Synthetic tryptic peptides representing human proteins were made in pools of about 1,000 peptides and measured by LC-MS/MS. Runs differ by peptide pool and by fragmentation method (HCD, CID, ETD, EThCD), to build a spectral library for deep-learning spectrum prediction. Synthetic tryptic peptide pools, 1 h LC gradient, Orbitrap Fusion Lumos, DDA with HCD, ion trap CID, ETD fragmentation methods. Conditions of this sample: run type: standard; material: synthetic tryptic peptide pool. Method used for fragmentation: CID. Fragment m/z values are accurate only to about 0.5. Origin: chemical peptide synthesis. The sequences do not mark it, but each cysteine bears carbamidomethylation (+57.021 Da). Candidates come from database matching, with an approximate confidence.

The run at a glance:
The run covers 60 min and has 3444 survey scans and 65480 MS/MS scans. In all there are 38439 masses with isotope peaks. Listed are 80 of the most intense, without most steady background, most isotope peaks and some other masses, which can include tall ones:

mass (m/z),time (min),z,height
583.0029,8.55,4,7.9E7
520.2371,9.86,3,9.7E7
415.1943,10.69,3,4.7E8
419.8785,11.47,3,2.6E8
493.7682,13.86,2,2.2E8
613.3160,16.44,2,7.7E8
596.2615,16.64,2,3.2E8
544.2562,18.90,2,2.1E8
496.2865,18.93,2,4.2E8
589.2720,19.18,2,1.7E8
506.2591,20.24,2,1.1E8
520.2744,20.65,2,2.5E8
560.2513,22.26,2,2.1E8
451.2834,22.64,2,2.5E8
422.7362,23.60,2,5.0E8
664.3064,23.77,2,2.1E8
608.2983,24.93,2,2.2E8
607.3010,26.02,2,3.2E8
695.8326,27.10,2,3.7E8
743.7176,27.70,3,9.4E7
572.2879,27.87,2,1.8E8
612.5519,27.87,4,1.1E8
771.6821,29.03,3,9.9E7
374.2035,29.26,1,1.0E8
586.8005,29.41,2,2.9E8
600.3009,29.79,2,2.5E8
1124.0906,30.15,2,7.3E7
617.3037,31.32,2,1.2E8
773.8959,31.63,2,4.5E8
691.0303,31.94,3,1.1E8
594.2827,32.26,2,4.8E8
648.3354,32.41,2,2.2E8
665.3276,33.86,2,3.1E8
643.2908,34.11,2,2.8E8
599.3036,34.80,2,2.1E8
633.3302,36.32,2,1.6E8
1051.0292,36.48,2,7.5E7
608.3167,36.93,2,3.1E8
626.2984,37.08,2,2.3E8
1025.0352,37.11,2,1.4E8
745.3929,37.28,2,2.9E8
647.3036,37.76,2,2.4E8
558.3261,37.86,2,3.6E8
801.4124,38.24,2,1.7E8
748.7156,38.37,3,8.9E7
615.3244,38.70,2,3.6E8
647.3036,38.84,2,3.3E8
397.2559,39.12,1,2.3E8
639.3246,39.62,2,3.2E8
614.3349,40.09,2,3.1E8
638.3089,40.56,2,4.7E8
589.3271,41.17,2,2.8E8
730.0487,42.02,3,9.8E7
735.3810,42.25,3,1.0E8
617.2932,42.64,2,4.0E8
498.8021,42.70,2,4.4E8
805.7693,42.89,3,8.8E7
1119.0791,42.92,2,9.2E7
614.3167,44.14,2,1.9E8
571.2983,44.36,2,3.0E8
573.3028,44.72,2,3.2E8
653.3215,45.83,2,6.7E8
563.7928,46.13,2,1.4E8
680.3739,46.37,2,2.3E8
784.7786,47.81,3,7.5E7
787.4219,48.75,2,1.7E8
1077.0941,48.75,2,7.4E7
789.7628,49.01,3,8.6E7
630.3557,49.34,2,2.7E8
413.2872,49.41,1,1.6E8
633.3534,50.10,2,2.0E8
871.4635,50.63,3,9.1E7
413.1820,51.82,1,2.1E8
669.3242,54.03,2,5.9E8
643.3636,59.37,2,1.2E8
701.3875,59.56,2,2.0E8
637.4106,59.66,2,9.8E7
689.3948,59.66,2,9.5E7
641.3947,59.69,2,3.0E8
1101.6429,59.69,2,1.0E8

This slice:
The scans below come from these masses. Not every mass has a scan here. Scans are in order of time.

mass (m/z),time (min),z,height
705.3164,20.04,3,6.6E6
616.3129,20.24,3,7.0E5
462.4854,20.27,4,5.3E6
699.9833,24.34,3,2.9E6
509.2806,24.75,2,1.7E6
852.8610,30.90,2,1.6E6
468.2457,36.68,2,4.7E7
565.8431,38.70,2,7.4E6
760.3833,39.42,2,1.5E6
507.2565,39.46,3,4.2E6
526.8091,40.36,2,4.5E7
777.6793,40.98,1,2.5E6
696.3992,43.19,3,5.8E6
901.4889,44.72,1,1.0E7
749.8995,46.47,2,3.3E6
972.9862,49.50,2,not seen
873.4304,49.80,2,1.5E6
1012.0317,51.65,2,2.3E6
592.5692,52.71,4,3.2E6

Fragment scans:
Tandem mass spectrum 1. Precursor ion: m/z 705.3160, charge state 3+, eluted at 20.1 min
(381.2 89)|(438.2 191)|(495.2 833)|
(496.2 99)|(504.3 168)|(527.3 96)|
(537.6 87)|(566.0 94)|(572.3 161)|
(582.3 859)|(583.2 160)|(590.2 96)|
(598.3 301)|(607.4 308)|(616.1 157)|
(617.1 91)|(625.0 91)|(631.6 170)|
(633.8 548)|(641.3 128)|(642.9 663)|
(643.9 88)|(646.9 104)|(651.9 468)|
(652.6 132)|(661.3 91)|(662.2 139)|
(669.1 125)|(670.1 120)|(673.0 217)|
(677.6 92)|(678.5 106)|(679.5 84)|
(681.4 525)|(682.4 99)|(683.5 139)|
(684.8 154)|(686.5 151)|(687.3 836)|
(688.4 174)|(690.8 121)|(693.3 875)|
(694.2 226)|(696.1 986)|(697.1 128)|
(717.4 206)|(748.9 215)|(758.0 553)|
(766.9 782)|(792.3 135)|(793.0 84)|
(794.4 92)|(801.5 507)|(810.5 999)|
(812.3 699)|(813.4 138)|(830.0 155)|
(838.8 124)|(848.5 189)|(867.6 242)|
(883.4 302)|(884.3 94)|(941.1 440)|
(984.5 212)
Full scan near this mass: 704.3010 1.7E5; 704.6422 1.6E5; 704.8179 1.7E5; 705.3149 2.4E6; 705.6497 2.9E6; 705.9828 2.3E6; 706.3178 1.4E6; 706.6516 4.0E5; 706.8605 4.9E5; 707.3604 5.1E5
Call: ASASGHMSTAQTTAMVSGGM[+15.9949]SK (confidence 99%)
Identified fragments: 810.5 [b17++], 693.3 [y14++], 582.3 [y6+], 495.2 [y5+], 766.9 [b16++], 812.3 [y8+], 642.9 [y13++], 681.4 [y7+], 651.9 [b14++], 941.1 [b20++], 607.4 [y12++], 883.4 [y9+], 867.6 [b19++], 984.5 [y10+ or b21++], 717.4 [b15++], 438.2 [y4+], 583.2 [y6+ M+1], 813.4 [y8+ M+1], 838.8 [b18++], 496.2 [y5+ M+1], 682.4 [y7+ M+1], 566.0 [b12++], 884.3 [y9+ M+1], 381.2 [y3+]

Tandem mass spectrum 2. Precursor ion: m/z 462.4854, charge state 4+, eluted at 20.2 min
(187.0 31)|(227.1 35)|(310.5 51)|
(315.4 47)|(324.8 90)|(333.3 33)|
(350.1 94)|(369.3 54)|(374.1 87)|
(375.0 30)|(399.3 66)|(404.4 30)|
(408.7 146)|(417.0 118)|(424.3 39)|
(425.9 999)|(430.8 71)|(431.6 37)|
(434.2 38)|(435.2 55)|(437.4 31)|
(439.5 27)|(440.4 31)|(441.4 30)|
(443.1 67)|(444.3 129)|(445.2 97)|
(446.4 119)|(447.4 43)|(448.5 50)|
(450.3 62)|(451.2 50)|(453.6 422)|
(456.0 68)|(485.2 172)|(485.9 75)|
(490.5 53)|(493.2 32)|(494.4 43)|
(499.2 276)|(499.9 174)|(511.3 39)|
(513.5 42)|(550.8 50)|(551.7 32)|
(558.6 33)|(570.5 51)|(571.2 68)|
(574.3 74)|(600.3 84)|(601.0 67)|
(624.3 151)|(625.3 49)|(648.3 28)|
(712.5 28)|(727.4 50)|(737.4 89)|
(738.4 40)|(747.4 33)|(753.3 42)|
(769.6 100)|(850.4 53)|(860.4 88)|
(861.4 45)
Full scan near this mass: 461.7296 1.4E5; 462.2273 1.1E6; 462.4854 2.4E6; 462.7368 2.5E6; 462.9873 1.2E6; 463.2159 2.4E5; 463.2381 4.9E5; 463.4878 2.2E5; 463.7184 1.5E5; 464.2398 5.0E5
Call: HGSAASHVLHPESGLGYK (confidence 99%)
Identified fragments: 425.9 [y8++], 499.2 [b10++ or y14+++], 485.2 [y9-H2O++], 624.3 [y6+], 408.7 [b12+++], 446.4 [y12+++], 769.6 [b16++], 350.1 [y3-NH3+], 324.8 [b7++], 860.4 [b9+], 374.1 [b8++], 600.3 [y11++], 850.4 [y8+], 625.3 [y6+ M+1], 861.4 [b9+ M+1], 753.3 [y7+], 424.3 [b5+], 511.3 [b6+], 747.4 [b8+], 712.5 [y13++], 648.3 [b7+]

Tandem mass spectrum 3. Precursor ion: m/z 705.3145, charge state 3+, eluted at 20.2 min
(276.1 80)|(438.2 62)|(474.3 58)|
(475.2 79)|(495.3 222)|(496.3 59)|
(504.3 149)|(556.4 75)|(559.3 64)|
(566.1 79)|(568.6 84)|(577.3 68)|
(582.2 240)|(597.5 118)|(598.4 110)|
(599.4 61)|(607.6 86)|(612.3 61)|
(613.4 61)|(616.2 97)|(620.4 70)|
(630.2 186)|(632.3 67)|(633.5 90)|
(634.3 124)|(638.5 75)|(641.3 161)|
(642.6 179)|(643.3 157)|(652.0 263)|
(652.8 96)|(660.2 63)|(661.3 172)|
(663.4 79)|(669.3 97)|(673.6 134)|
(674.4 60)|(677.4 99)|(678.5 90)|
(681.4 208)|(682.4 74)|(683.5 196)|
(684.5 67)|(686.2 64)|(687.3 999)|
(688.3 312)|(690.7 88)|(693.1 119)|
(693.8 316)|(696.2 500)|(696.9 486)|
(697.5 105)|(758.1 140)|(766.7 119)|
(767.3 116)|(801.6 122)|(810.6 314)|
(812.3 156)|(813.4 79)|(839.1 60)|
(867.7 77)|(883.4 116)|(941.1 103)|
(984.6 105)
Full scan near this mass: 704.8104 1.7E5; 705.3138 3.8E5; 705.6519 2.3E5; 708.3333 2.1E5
The same precursor as scan 1 and at about the same time. Shared peaks include scan 1's b18++, b19++, b20++, y4+, y5+, y6+, y7+ and y14++.
Call: ASASGHMSTAQTTAMVSGGM[+15.9949]SK (confidence 99%)
Identified fragments: 693.8 [y14++], 810.6 [b17++], 652.0 [b14++], 582.2 [y6+], 495.3 [y5+], 681.4 [y7+], 812.3 [y8+ or b9-H2O+], 758.1 [b16-H2O++], 801.6 [b17-H2O++], 883.4 [y9+ or b10-H2O+], 767.3 [b16++], 984.6 [y10+], 941.1 [b20++], 616.2 [b13++], 607.6 [y12++ or b13-H2O++], 663.4 [y7-H2O+], 867.7 [b19++], 682.4 [y7+ M+1], 438.2 [y4+], 839.1 [b18++], 496.3 [y5+ M+1]

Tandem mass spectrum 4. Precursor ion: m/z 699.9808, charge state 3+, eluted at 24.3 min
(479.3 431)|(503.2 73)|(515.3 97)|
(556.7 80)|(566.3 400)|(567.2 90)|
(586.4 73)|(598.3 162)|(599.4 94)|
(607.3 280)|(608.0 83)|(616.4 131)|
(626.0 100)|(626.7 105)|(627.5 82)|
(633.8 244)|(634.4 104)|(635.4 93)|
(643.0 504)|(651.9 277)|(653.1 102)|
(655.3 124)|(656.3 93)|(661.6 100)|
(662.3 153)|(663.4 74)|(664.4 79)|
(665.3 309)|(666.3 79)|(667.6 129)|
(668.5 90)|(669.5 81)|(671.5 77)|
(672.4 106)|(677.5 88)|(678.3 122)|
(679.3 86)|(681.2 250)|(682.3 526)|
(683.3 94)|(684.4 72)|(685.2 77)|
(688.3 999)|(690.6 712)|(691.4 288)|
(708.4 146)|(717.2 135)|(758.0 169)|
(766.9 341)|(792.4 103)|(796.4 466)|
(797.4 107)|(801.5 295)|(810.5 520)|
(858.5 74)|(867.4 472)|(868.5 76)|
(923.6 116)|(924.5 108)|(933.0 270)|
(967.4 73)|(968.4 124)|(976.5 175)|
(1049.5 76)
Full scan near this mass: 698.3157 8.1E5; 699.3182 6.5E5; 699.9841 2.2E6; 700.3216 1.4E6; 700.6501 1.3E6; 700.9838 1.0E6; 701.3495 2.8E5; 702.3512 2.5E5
Against scan 3, the neutral mass is about 16.00 Da lighter. Shared peaks include scan 3's b13++, b14++, b16++ and b17++. Shifted by that mass, divided by the ion's charge: scan 3's b20++ to 933.0, y5+ to 479.3, y6+ to 566.3, y7+ to 665.3, y10+ to 968.4.
Call: ASASGHMSTAQTTAMVSGGMSK (confidence 99%)
Identified fragments: 810.5 [b17++], 643.0 [b14-H2O++], 867.4 [y9+], 796.4 [y8+], 479.3 [y5+], 566.3 [y6+], 766.9 [b16++], 665.3 [y7+], 651.9 [b14++], 933.0 [b20++], 976.5 [b21++], 758.0 [b16-H2O++], 708.4 [b15-H2O++], 717.2 [b15++], 616.4 [b13++], 968.4 [y10+], 797.4 [y8+ M+1], 515.3 [b11++], 567.2 [y6+ M+1], 666.3 [y7+ M+1], 685.2 [y14++], 868.5 [y9+ M+1], 858.5 [b19-H2O++], 967.4 [b21-H2O++]

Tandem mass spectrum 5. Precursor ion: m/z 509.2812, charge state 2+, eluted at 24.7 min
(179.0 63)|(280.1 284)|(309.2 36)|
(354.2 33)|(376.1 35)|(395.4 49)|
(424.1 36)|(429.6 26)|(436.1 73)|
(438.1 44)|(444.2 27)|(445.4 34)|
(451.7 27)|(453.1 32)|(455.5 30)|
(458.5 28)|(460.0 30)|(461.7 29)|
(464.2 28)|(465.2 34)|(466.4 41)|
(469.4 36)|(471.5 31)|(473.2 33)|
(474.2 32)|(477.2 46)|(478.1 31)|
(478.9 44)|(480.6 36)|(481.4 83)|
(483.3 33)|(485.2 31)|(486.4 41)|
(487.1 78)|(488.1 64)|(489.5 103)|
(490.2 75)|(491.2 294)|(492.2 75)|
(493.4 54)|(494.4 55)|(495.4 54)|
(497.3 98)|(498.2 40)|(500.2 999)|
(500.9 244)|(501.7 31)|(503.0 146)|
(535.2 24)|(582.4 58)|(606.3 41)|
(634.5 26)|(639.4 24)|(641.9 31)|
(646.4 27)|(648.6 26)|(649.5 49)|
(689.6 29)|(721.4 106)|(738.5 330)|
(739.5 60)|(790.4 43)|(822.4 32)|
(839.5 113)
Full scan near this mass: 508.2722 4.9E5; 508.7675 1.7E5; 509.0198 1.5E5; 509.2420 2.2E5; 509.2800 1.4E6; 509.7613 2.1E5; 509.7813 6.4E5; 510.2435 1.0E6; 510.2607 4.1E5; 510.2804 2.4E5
Call: QVRVVGVTC (confidence 99%)
Identified fragments: 500.2 [precursor-H2O++], 738.5 [b7+], 280.1 [y2+], 839.5 [b8+], 721.4 [b7-NH3+], 179.0 [y1+], 739.5 [b7+ M+1], 582.4 [b5+], 790.4 [y7+], 466.4 [b4-NH3+], 465.2 [b4-H2O+], 483.3 [b4+], 639.4 [b6+], 535.2 [y5+]

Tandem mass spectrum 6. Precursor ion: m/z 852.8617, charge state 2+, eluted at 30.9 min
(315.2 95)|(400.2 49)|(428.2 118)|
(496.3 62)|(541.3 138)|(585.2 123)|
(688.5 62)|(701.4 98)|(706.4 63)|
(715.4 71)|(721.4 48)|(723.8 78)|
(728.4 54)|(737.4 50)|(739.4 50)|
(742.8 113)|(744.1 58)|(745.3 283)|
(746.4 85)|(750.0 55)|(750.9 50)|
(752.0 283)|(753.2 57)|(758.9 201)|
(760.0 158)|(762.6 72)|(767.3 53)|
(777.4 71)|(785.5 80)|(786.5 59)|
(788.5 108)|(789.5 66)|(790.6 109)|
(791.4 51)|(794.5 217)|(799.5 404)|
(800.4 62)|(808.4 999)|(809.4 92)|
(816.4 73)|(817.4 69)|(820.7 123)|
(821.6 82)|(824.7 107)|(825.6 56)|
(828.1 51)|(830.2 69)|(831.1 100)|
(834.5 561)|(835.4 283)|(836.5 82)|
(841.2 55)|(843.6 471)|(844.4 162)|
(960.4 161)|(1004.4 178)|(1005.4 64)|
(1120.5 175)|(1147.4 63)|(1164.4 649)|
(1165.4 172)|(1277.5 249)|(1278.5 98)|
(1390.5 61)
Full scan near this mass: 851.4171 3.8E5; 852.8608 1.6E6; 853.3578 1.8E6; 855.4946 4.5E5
Call: GEQIICCVCGDHSVA (confidence 99%)
Identified fragments: 808.4 [b14++], 1164.4 [y10+], 843.6 [precursor-H2O++], 799.5 [b14-H2O++], 745.3 [y7+], 1277.5 [y11+], 758.9 [b13++], 1004.4 [y9+], 1120.5 [b9+], 1165.4 [y10+ M+1], 960.4 [b8+], 541.3 [b5+], 585.2 [y6+], 428.2 [b4+], 824.7 [y14++], 1278.5 [y11+ M+1], 701.4 [b6+], 315.2 [b3+], 746.4 [y7+ M+1], 1005.4 [y9+ M+1], 1390.5 [y12+], 400.2 [a4+]

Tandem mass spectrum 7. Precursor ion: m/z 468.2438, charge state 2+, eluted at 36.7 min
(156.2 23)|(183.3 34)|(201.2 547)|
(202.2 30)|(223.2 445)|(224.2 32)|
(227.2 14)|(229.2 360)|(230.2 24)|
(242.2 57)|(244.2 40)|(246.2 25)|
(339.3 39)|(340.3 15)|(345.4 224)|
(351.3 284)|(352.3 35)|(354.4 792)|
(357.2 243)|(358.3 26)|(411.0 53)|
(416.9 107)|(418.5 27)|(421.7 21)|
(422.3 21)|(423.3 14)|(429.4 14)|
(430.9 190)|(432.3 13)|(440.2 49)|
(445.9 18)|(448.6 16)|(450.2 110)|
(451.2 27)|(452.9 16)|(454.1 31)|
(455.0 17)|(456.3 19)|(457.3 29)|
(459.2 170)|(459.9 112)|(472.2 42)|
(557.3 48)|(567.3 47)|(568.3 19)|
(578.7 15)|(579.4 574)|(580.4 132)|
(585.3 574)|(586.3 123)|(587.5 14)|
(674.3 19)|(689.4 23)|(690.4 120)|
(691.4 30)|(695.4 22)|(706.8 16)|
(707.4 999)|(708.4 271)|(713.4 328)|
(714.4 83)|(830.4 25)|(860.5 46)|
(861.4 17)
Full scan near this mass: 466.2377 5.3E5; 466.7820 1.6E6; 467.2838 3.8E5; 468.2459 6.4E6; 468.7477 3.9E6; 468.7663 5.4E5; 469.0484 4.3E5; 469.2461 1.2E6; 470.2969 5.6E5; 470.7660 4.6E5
Call: DIQDLKFG (confidence 99%)
Identified fragments: 707.4 [y6+], 354.4 [y6++], 579.4 [y5+], 585.3 [b5+], 201.2 [a2+], 223.2 [y2+], 229.2 [b2+], 713.4 [b6+], 351.3 [y3+], 708.4 [y6+ M+1], 357.2 [b3+], 345.4 [y6-H2O++], 430.9 [b7++], 459.2 [precursor-H2O++], 580.4 [y5+ M+1], 586.3 [b5+ M+1], 690.4 [y6-NH3+], 714.4 [b6+ M+1], 567.3 [b5-H2O+], 860.5 [b7+], 472.2 [b4+], 339.3 [b3-H2O+], 352.3 [y3+ M+1], 691.4 [y6-NH3+ M+1], 358.3 [b3+ M+1], 689.4 [y6-H2O+], 695.4 [b6-H2O+], 861.4 [b7+ M+1]

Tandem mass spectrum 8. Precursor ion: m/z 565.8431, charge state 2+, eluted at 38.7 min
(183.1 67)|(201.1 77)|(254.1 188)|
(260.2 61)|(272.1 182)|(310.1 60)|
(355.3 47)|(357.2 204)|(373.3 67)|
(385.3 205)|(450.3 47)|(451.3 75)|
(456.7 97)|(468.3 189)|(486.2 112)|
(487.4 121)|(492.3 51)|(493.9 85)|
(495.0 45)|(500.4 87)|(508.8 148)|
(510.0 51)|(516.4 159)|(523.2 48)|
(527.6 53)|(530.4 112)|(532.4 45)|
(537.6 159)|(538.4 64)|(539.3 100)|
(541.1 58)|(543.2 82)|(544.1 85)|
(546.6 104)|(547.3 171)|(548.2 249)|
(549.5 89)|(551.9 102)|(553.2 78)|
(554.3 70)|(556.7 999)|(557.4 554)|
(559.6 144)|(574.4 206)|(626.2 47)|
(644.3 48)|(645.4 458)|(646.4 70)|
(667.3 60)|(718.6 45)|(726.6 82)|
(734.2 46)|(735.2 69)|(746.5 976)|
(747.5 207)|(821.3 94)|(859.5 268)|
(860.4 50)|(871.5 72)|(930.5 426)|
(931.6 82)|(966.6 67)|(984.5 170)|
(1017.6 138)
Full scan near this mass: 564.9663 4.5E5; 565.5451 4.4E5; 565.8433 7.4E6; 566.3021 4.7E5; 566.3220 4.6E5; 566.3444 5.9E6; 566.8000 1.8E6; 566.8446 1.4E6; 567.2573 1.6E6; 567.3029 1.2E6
Call: ISALTASNLLK (confidence 99%)
Identified fragments: 556.7 [precursor-H2O++], 746.5 [y7+], 645.4 [y6+], 930.5 [y9+], 859.5 [y8+], 747.5 [y7+ M+1], 574.4 [y5+], 385.3 [b4+], 357.2 [a4+], 468.3 [b5-H2O+], 254.1 [b3-H2O+], 272.1 [b3+], 984.5 [b10+], 1017.6 [y10+], 487.4 [y4+], 486.2 [b5+], 539.3 [b6-H2O+], 500.4 [y10-H2O++], 931.6 [y9+ M+1], 201.1 [b2+], 871.5 [b9+], 646.4 [y6+ M+1], 373.3 [y3+], 183.1 [b2-H2O+], 966.6 [b10-H2O+], 260.2 [y2+], 860.4 [y8+ M+1], 644.3 [b7+], 355.3 [y3-H2O+]

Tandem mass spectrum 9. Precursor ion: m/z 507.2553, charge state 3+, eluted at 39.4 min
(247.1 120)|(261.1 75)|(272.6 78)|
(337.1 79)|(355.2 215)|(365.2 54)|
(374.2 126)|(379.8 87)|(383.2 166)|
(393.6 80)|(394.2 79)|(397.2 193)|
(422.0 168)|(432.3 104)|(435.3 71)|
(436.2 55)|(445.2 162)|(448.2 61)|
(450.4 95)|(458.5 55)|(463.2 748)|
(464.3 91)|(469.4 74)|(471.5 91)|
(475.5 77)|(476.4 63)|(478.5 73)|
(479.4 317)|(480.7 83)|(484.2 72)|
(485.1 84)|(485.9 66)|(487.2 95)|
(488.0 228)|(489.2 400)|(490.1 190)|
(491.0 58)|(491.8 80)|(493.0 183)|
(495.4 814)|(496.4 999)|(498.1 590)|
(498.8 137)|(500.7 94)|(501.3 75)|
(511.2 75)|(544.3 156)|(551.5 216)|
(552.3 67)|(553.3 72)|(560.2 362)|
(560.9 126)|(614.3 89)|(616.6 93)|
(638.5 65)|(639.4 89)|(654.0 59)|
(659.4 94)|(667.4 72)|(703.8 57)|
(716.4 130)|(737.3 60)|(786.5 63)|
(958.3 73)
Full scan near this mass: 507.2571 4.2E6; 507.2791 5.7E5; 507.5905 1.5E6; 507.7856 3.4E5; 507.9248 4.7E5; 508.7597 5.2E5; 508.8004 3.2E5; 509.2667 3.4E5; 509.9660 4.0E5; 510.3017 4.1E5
Call: EGTLQKFGDFLQH (confidence 99%)
Identified fragments: 496.4 [y8++], 489.2 [b9++], 560.2 [y9++], 397.2 [y3+], 383.2 [b4-H2O+], 544.3 [y4+], 716.4 [y6+], 374.2 [y9+++], 432.3 [y7++], 659.4 [y5+], 639.4 [b6-H2O+], 511.2 [b5-H2O+], 667.4 [y11++], 786.5 [b7-H2O+]

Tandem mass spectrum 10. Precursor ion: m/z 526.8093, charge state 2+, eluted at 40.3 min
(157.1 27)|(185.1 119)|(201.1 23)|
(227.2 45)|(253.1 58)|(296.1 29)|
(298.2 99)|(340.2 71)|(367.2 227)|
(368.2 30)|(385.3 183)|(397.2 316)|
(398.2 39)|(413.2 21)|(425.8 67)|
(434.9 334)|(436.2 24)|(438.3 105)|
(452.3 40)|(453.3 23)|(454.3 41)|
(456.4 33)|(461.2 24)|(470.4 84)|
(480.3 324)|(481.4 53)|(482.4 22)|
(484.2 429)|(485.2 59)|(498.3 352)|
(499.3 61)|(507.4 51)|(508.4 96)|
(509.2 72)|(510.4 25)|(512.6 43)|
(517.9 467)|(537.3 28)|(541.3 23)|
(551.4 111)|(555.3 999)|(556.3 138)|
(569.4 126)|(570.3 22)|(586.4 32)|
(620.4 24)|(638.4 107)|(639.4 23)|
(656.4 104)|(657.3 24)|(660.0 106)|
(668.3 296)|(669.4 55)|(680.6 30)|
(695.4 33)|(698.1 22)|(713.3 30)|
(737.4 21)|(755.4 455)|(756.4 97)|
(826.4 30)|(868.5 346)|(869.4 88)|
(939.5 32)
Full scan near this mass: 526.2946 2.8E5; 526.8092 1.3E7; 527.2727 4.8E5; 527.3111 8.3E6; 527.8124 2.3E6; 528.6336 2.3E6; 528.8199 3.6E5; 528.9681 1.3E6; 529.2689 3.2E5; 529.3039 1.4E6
Call: LALSIASGLAH (confidence 99%)
Identified fragments: 555.3 [y6+], 517.9 [precursor-H2O++], 755.4 [y8+], 484.2 [y5+], 498.3 [b5+], 868.5 [y9+], 434.9 [y9++], 480.3 [b5-H2O+], 397.2 [y4+], 668.3 [y7+], 367.2 [b4-H2O+], 385.3 [b4+], 556.3 [y6+ M+1], 569.4 [b6+], 185.1 [b2+], 551.4 [b6-H2O+], 638.4 [b7-H2O+], 656.4 [b7+], 298.2 [b3+], 756.4 [y8+ M+1], 869.4 [y9+ M+1], 470.4 [y10++ or a5+], 340.2 [y3+], 499.3 [b5+ M+1], 485.2 [y5+ M+1], 669.4 [y7+ M+1], 481.4 [b5-H2O+ M+1], 227.2 [y2+], 398.2 [y4+ M+1], 695.4 [b8-H2O+], 939.5 [y10+], 826.4 [b9+], 368.2 [b4-H2O+ M+1], 537.3 [y6-H2O+], 157.1 [a2+], 657.3 [b7+ M+1], 541.3 [a6+], 639.4 [b7-H2O+ M+1], 570.3 [b6+ M+1], 737.4 [y8-H2O+]

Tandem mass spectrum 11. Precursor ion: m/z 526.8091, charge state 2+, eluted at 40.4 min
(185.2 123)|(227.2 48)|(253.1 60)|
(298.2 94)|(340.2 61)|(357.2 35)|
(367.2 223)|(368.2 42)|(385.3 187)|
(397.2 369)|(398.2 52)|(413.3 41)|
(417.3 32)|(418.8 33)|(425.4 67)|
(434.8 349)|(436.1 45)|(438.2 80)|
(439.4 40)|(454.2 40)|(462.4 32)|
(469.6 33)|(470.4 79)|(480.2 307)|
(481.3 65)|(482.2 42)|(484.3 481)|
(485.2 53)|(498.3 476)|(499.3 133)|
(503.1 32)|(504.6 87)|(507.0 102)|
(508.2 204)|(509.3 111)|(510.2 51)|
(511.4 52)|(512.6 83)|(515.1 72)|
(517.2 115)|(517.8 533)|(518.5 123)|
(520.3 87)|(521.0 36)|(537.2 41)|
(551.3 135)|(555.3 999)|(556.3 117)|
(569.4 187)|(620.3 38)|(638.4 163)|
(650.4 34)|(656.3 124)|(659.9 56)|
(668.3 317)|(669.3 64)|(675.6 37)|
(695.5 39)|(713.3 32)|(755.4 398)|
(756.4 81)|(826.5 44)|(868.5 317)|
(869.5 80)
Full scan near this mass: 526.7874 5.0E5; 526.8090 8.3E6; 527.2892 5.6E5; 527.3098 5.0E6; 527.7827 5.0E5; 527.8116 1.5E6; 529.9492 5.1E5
Same precursor as scan 10 and at about the same time. The peaks in common include that scan's y3+, y4+, y5+, y6+, y7+, y8+, y9+ and y9++.
Call: LALSIASGLAH (confidence 99%)
Identified fragments: 555.3 [y6+], 517.8 [precursor-H2O++], 484.3 [y5+], 498.3 [b5+], 755.4 [y8+], 397.2 [y4+], 434.8 [y9++], 868.5 [y9+], 668.3 [y7+], 480.2 [b5-H2O+], 367.2 [b4-H2O+], 385.3 [b4+], 569.4 [b6+], 638.4 [b7-H2O+], 551.3 [b6-H2O+], 499.3 [b5+ M+1], 656.3 [b7+], 185.2 [b2+], 556.3 [y6+ M+1], 298.2 [b3+], 756.4 [y8+ M+1], 869.5 [y9+ M+1], 481.3 [b5-H2O+ M+1], 669.3 [y7+ M+1], 340.2 [y3+], 485.2 [y5+ M+1], 398.2 [y4+ M+1], 227.2 [y2+], 826.5 [b9+], 537.2 [y6-H2O+], 695.5 [b8-H2O+], 357.2 [a4+], 650.4 [y7-H2O+], 713.3 [b8+]

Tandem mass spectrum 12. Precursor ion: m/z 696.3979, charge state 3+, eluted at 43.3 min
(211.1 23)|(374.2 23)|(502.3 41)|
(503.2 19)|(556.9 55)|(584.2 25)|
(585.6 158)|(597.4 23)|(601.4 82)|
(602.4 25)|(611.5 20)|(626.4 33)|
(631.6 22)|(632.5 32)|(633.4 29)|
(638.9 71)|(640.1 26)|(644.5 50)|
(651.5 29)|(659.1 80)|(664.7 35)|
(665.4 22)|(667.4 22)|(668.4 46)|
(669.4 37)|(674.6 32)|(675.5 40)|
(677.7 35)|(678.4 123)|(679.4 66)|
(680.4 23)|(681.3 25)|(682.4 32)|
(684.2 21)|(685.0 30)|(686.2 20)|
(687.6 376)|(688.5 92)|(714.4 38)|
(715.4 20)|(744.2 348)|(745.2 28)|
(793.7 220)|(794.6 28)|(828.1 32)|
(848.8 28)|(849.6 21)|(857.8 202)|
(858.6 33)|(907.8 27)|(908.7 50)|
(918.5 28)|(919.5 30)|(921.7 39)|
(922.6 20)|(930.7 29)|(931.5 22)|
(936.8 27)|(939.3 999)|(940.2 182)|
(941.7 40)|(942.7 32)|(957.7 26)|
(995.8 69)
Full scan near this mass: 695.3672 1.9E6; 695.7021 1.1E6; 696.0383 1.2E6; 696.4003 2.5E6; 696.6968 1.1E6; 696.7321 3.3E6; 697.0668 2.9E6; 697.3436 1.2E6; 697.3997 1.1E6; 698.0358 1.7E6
Call: PIYQVLGFGPRSQGVILSR (confidence 99%)
Identified fragments: 939.3 [y17++], 687.6 [y13++], 744.2 [y14++], 793.7 [y15++], 857.8 [y16++], 585.6 [y11++], 678.4 [y13-H2O++], 601.4 [b5+], 659.1 [y12++], 995.8 [y18++], 556.9 [y10++], 644.5 [y6+], 502.3 [b4+], 714.4 [b6+], 918.5 [b8+], 602.4 [b5+ M+1], 374.2 [b3+], 211.1 [b2+], 715.4 [b6+ M+1]

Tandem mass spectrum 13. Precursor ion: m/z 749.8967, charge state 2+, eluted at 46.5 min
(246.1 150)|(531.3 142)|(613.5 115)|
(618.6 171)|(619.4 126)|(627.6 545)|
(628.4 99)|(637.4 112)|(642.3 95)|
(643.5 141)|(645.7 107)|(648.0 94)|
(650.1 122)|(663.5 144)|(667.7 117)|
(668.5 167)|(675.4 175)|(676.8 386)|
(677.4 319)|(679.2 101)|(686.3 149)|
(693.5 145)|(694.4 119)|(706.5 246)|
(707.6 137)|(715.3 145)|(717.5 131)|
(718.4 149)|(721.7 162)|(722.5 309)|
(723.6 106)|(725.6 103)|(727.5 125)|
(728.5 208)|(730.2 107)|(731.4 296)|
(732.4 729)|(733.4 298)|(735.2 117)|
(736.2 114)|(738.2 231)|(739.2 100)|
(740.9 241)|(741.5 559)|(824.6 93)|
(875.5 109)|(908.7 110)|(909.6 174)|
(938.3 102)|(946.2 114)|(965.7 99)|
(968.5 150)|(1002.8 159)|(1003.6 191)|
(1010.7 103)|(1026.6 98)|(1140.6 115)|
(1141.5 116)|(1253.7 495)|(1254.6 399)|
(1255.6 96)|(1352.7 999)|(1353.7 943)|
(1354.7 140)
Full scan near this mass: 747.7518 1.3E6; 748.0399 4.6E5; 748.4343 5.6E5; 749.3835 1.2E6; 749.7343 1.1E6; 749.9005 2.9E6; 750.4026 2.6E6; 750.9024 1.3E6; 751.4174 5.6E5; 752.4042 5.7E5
Call: SLVEFVHVDNLVQ (confidence 99%)
Identified fragments: 1352.7 [b12+], 1353.7 [b12+ M+1], 627.6 [b11++], 1253.7 [b11+], 1254.6 [b11+ M+1], 676.8 [b12++], 706.5 [y12++], 740.9 [precursor-H2O++], 675.4 [b6+], 246.1 [y2+], 650.1 [y11++], 1140.6 [b10+], 1026.6 [b9+], 824.6 [y7+]

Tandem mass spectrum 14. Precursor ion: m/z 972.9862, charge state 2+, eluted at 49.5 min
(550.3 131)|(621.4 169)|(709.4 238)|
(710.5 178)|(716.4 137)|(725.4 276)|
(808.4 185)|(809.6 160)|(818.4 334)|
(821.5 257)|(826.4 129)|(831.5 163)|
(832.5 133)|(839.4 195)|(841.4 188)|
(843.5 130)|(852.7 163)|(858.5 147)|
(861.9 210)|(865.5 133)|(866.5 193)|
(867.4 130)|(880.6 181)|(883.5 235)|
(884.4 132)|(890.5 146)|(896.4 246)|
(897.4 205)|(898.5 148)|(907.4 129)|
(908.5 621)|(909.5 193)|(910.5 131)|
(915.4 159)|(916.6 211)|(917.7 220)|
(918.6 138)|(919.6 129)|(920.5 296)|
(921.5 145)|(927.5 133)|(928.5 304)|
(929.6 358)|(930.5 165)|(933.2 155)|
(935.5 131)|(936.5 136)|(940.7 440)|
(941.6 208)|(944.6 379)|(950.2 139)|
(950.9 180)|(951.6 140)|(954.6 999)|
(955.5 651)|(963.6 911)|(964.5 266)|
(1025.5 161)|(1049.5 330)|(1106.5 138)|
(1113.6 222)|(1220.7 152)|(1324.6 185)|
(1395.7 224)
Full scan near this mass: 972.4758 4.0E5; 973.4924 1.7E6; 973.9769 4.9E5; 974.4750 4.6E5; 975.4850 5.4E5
Call: DLAHLAAEVEGKCLQSGF (confidence 90%)
Identified fragments: 963.6 [precursor-H2O++], 818.4 [b15++], 1049.5 [b10+], 920.5 [b9+], 821.5 [b8+], 896.4 [y8+], 1395.7 [y13+], 839.4 [y7+], 1324.6 [y12+], 621.4 [b6+], 1025.5 [y9+], 915.4 [y17++], 921.5 [b9+ M+1], 1106.5 [b11+], 550.3 [b5+]

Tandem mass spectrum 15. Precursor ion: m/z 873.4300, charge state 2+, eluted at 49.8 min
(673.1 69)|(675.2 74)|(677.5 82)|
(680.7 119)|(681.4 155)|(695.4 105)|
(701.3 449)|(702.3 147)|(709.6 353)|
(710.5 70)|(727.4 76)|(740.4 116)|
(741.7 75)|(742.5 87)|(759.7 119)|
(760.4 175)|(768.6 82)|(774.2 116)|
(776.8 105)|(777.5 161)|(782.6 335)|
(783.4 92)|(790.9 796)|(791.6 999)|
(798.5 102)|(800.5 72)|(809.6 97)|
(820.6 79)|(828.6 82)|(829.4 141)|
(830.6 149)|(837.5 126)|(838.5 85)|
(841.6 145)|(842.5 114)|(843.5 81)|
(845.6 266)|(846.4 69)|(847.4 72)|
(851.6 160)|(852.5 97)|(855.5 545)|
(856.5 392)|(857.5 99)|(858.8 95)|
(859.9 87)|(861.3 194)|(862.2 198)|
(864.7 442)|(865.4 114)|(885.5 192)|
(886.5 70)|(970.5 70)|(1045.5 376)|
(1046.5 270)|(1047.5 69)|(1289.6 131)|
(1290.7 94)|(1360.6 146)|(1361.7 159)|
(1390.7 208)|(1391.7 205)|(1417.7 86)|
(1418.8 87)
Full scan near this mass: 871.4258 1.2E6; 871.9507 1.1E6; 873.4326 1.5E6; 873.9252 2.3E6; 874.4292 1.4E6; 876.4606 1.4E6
Call: NLQPRIYCPFAGYF (confidence 99%)
Identified fragments: 790.9 [b13++], 701.3 [y6+], 864.7 [precursor-H2O++], 1045.5 [b8+], 709.6 [b12++], 1046.5 [b8+ M+1], 1390.7 [y11+], 1391.7 [y11+ M+1], 861.3 [y7+], 885.5 [b7+], 702.3 [y6+ M+1], 1360.6 [b11+], 1289.6 [b10+], 1290.7 [b10+ M+1], 1418.8 [b12+ M+1], 1417.7 [b12+], 886.5 [b7+ M+1]

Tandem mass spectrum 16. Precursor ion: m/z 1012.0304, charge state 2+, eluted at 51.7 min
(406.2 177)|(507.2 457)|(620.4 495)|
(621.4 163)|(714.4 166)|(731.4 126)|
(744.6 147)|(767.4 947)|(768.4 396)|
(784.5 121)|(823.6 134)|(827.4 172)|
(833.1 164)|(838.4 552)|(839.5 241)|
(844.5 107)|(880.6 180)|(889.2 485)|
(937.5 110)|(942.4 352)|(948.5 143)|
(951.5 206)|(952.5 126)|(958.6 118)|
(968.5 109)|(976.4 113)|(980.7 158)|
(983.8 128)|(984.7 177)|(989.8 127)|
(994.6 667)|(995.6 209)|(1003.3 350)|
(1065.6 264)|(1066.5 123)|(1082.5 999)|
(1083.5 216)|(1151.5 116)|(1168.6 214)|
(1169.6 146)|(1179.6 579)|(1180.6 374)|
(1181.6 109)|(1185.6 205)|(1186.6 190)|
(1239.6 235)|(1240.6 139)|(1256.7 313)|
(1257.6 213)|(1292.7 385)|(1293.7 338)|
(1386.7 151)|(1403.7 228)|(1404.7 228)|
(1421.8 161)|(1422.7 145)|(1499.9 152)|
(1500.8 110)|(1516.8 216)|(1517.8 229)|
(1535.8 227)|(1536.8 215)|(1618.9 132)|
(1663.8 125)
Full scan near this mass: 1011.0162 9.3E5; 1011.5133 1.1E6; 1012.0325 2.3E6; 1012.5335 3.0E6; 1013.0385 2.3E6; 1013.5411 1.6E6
Call: FVIQNEINNLAFLTGDSK (confidence 99%)
Identified fragments: 767.4 [y7+], 1179.6 [y11+], 838.4 [y8+], 620.4 [y6+], 889.2 [y16++], 507.2 [y5+], 768.4 [y7+ M+1], 1292.7 [y12+], 1180.6 [y11+ M+1], 1003.3 [precursor-H2O++], 1293.7 [y12+ M+1], 1256.7 [b11+], 1065.6 [y10+], 839.5 [y8+ M+1], 1239.6 [b11-NH3+], 1404.7 [y13-NH3+], 1403.7 [b12+], 1535.8 [y14+], 1516.8 [b13+], 1536.8 [y14+ M+1], 1168.6 [b10-NH3+], 1257.6 [b11+ M+1], 951.5 [y9+], 1185.6 [b10+], 1186.6 [b10+ M+1], 406.2 [y4+], 827.4 [b7-NH3+], 714.4 [b6-NH3+], 621.4 [y6+ M+1], 1421.8 [y13+], 1386.7 [b12-NH3+], 1169.6 [b10-NH3+ M+1], 1422.7 [y13+ M+1], 1240.6 [b11-NH3+ M+1], 731.4 [b6+], 952.5 [y9+ M+1], 1663.8 [y15+], 1066.5 [y10+ M+1], 958.6 [b8+], 844.5 [b7+]

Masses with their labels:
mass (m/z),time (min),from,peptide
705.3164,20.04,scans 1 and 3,ASASGHMSTAQTTAMVSGGM[+15.9949]SK
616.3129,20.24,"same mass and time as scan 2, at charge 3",HGSAASHVLHPESGLGYK
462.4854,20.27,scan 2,HGSAASHVLHPESGLGYK
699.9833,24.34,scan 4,ASASGHMSTAQTTAMVSGGMSK
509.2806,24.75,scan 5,QVRVVGVTC
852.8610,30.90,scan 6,GEQIICCVCGDHSVA
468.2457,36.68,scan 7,DIQDLKFG
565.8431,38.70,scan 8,ISALTASNLLK
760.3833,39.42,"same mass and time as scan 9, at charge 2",EGTLQKFGDFLQH
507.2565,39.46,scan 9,EGTLQKFGDFLQH
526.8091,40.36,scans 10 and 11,LALSIASGLAH
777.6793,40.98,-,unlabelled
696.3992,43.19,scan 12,PIYQVLGFGPRSQGVILSR
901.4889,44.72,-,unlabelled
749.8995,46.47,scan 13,SLVEFVHVDNLVQ
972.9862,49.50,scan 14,DLAHLAAEVEGKCLQSGF
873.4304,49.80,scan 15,NLQPRIYCPFAGYF
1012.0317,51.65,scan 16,FVIQNEINNLAFLTGDSK
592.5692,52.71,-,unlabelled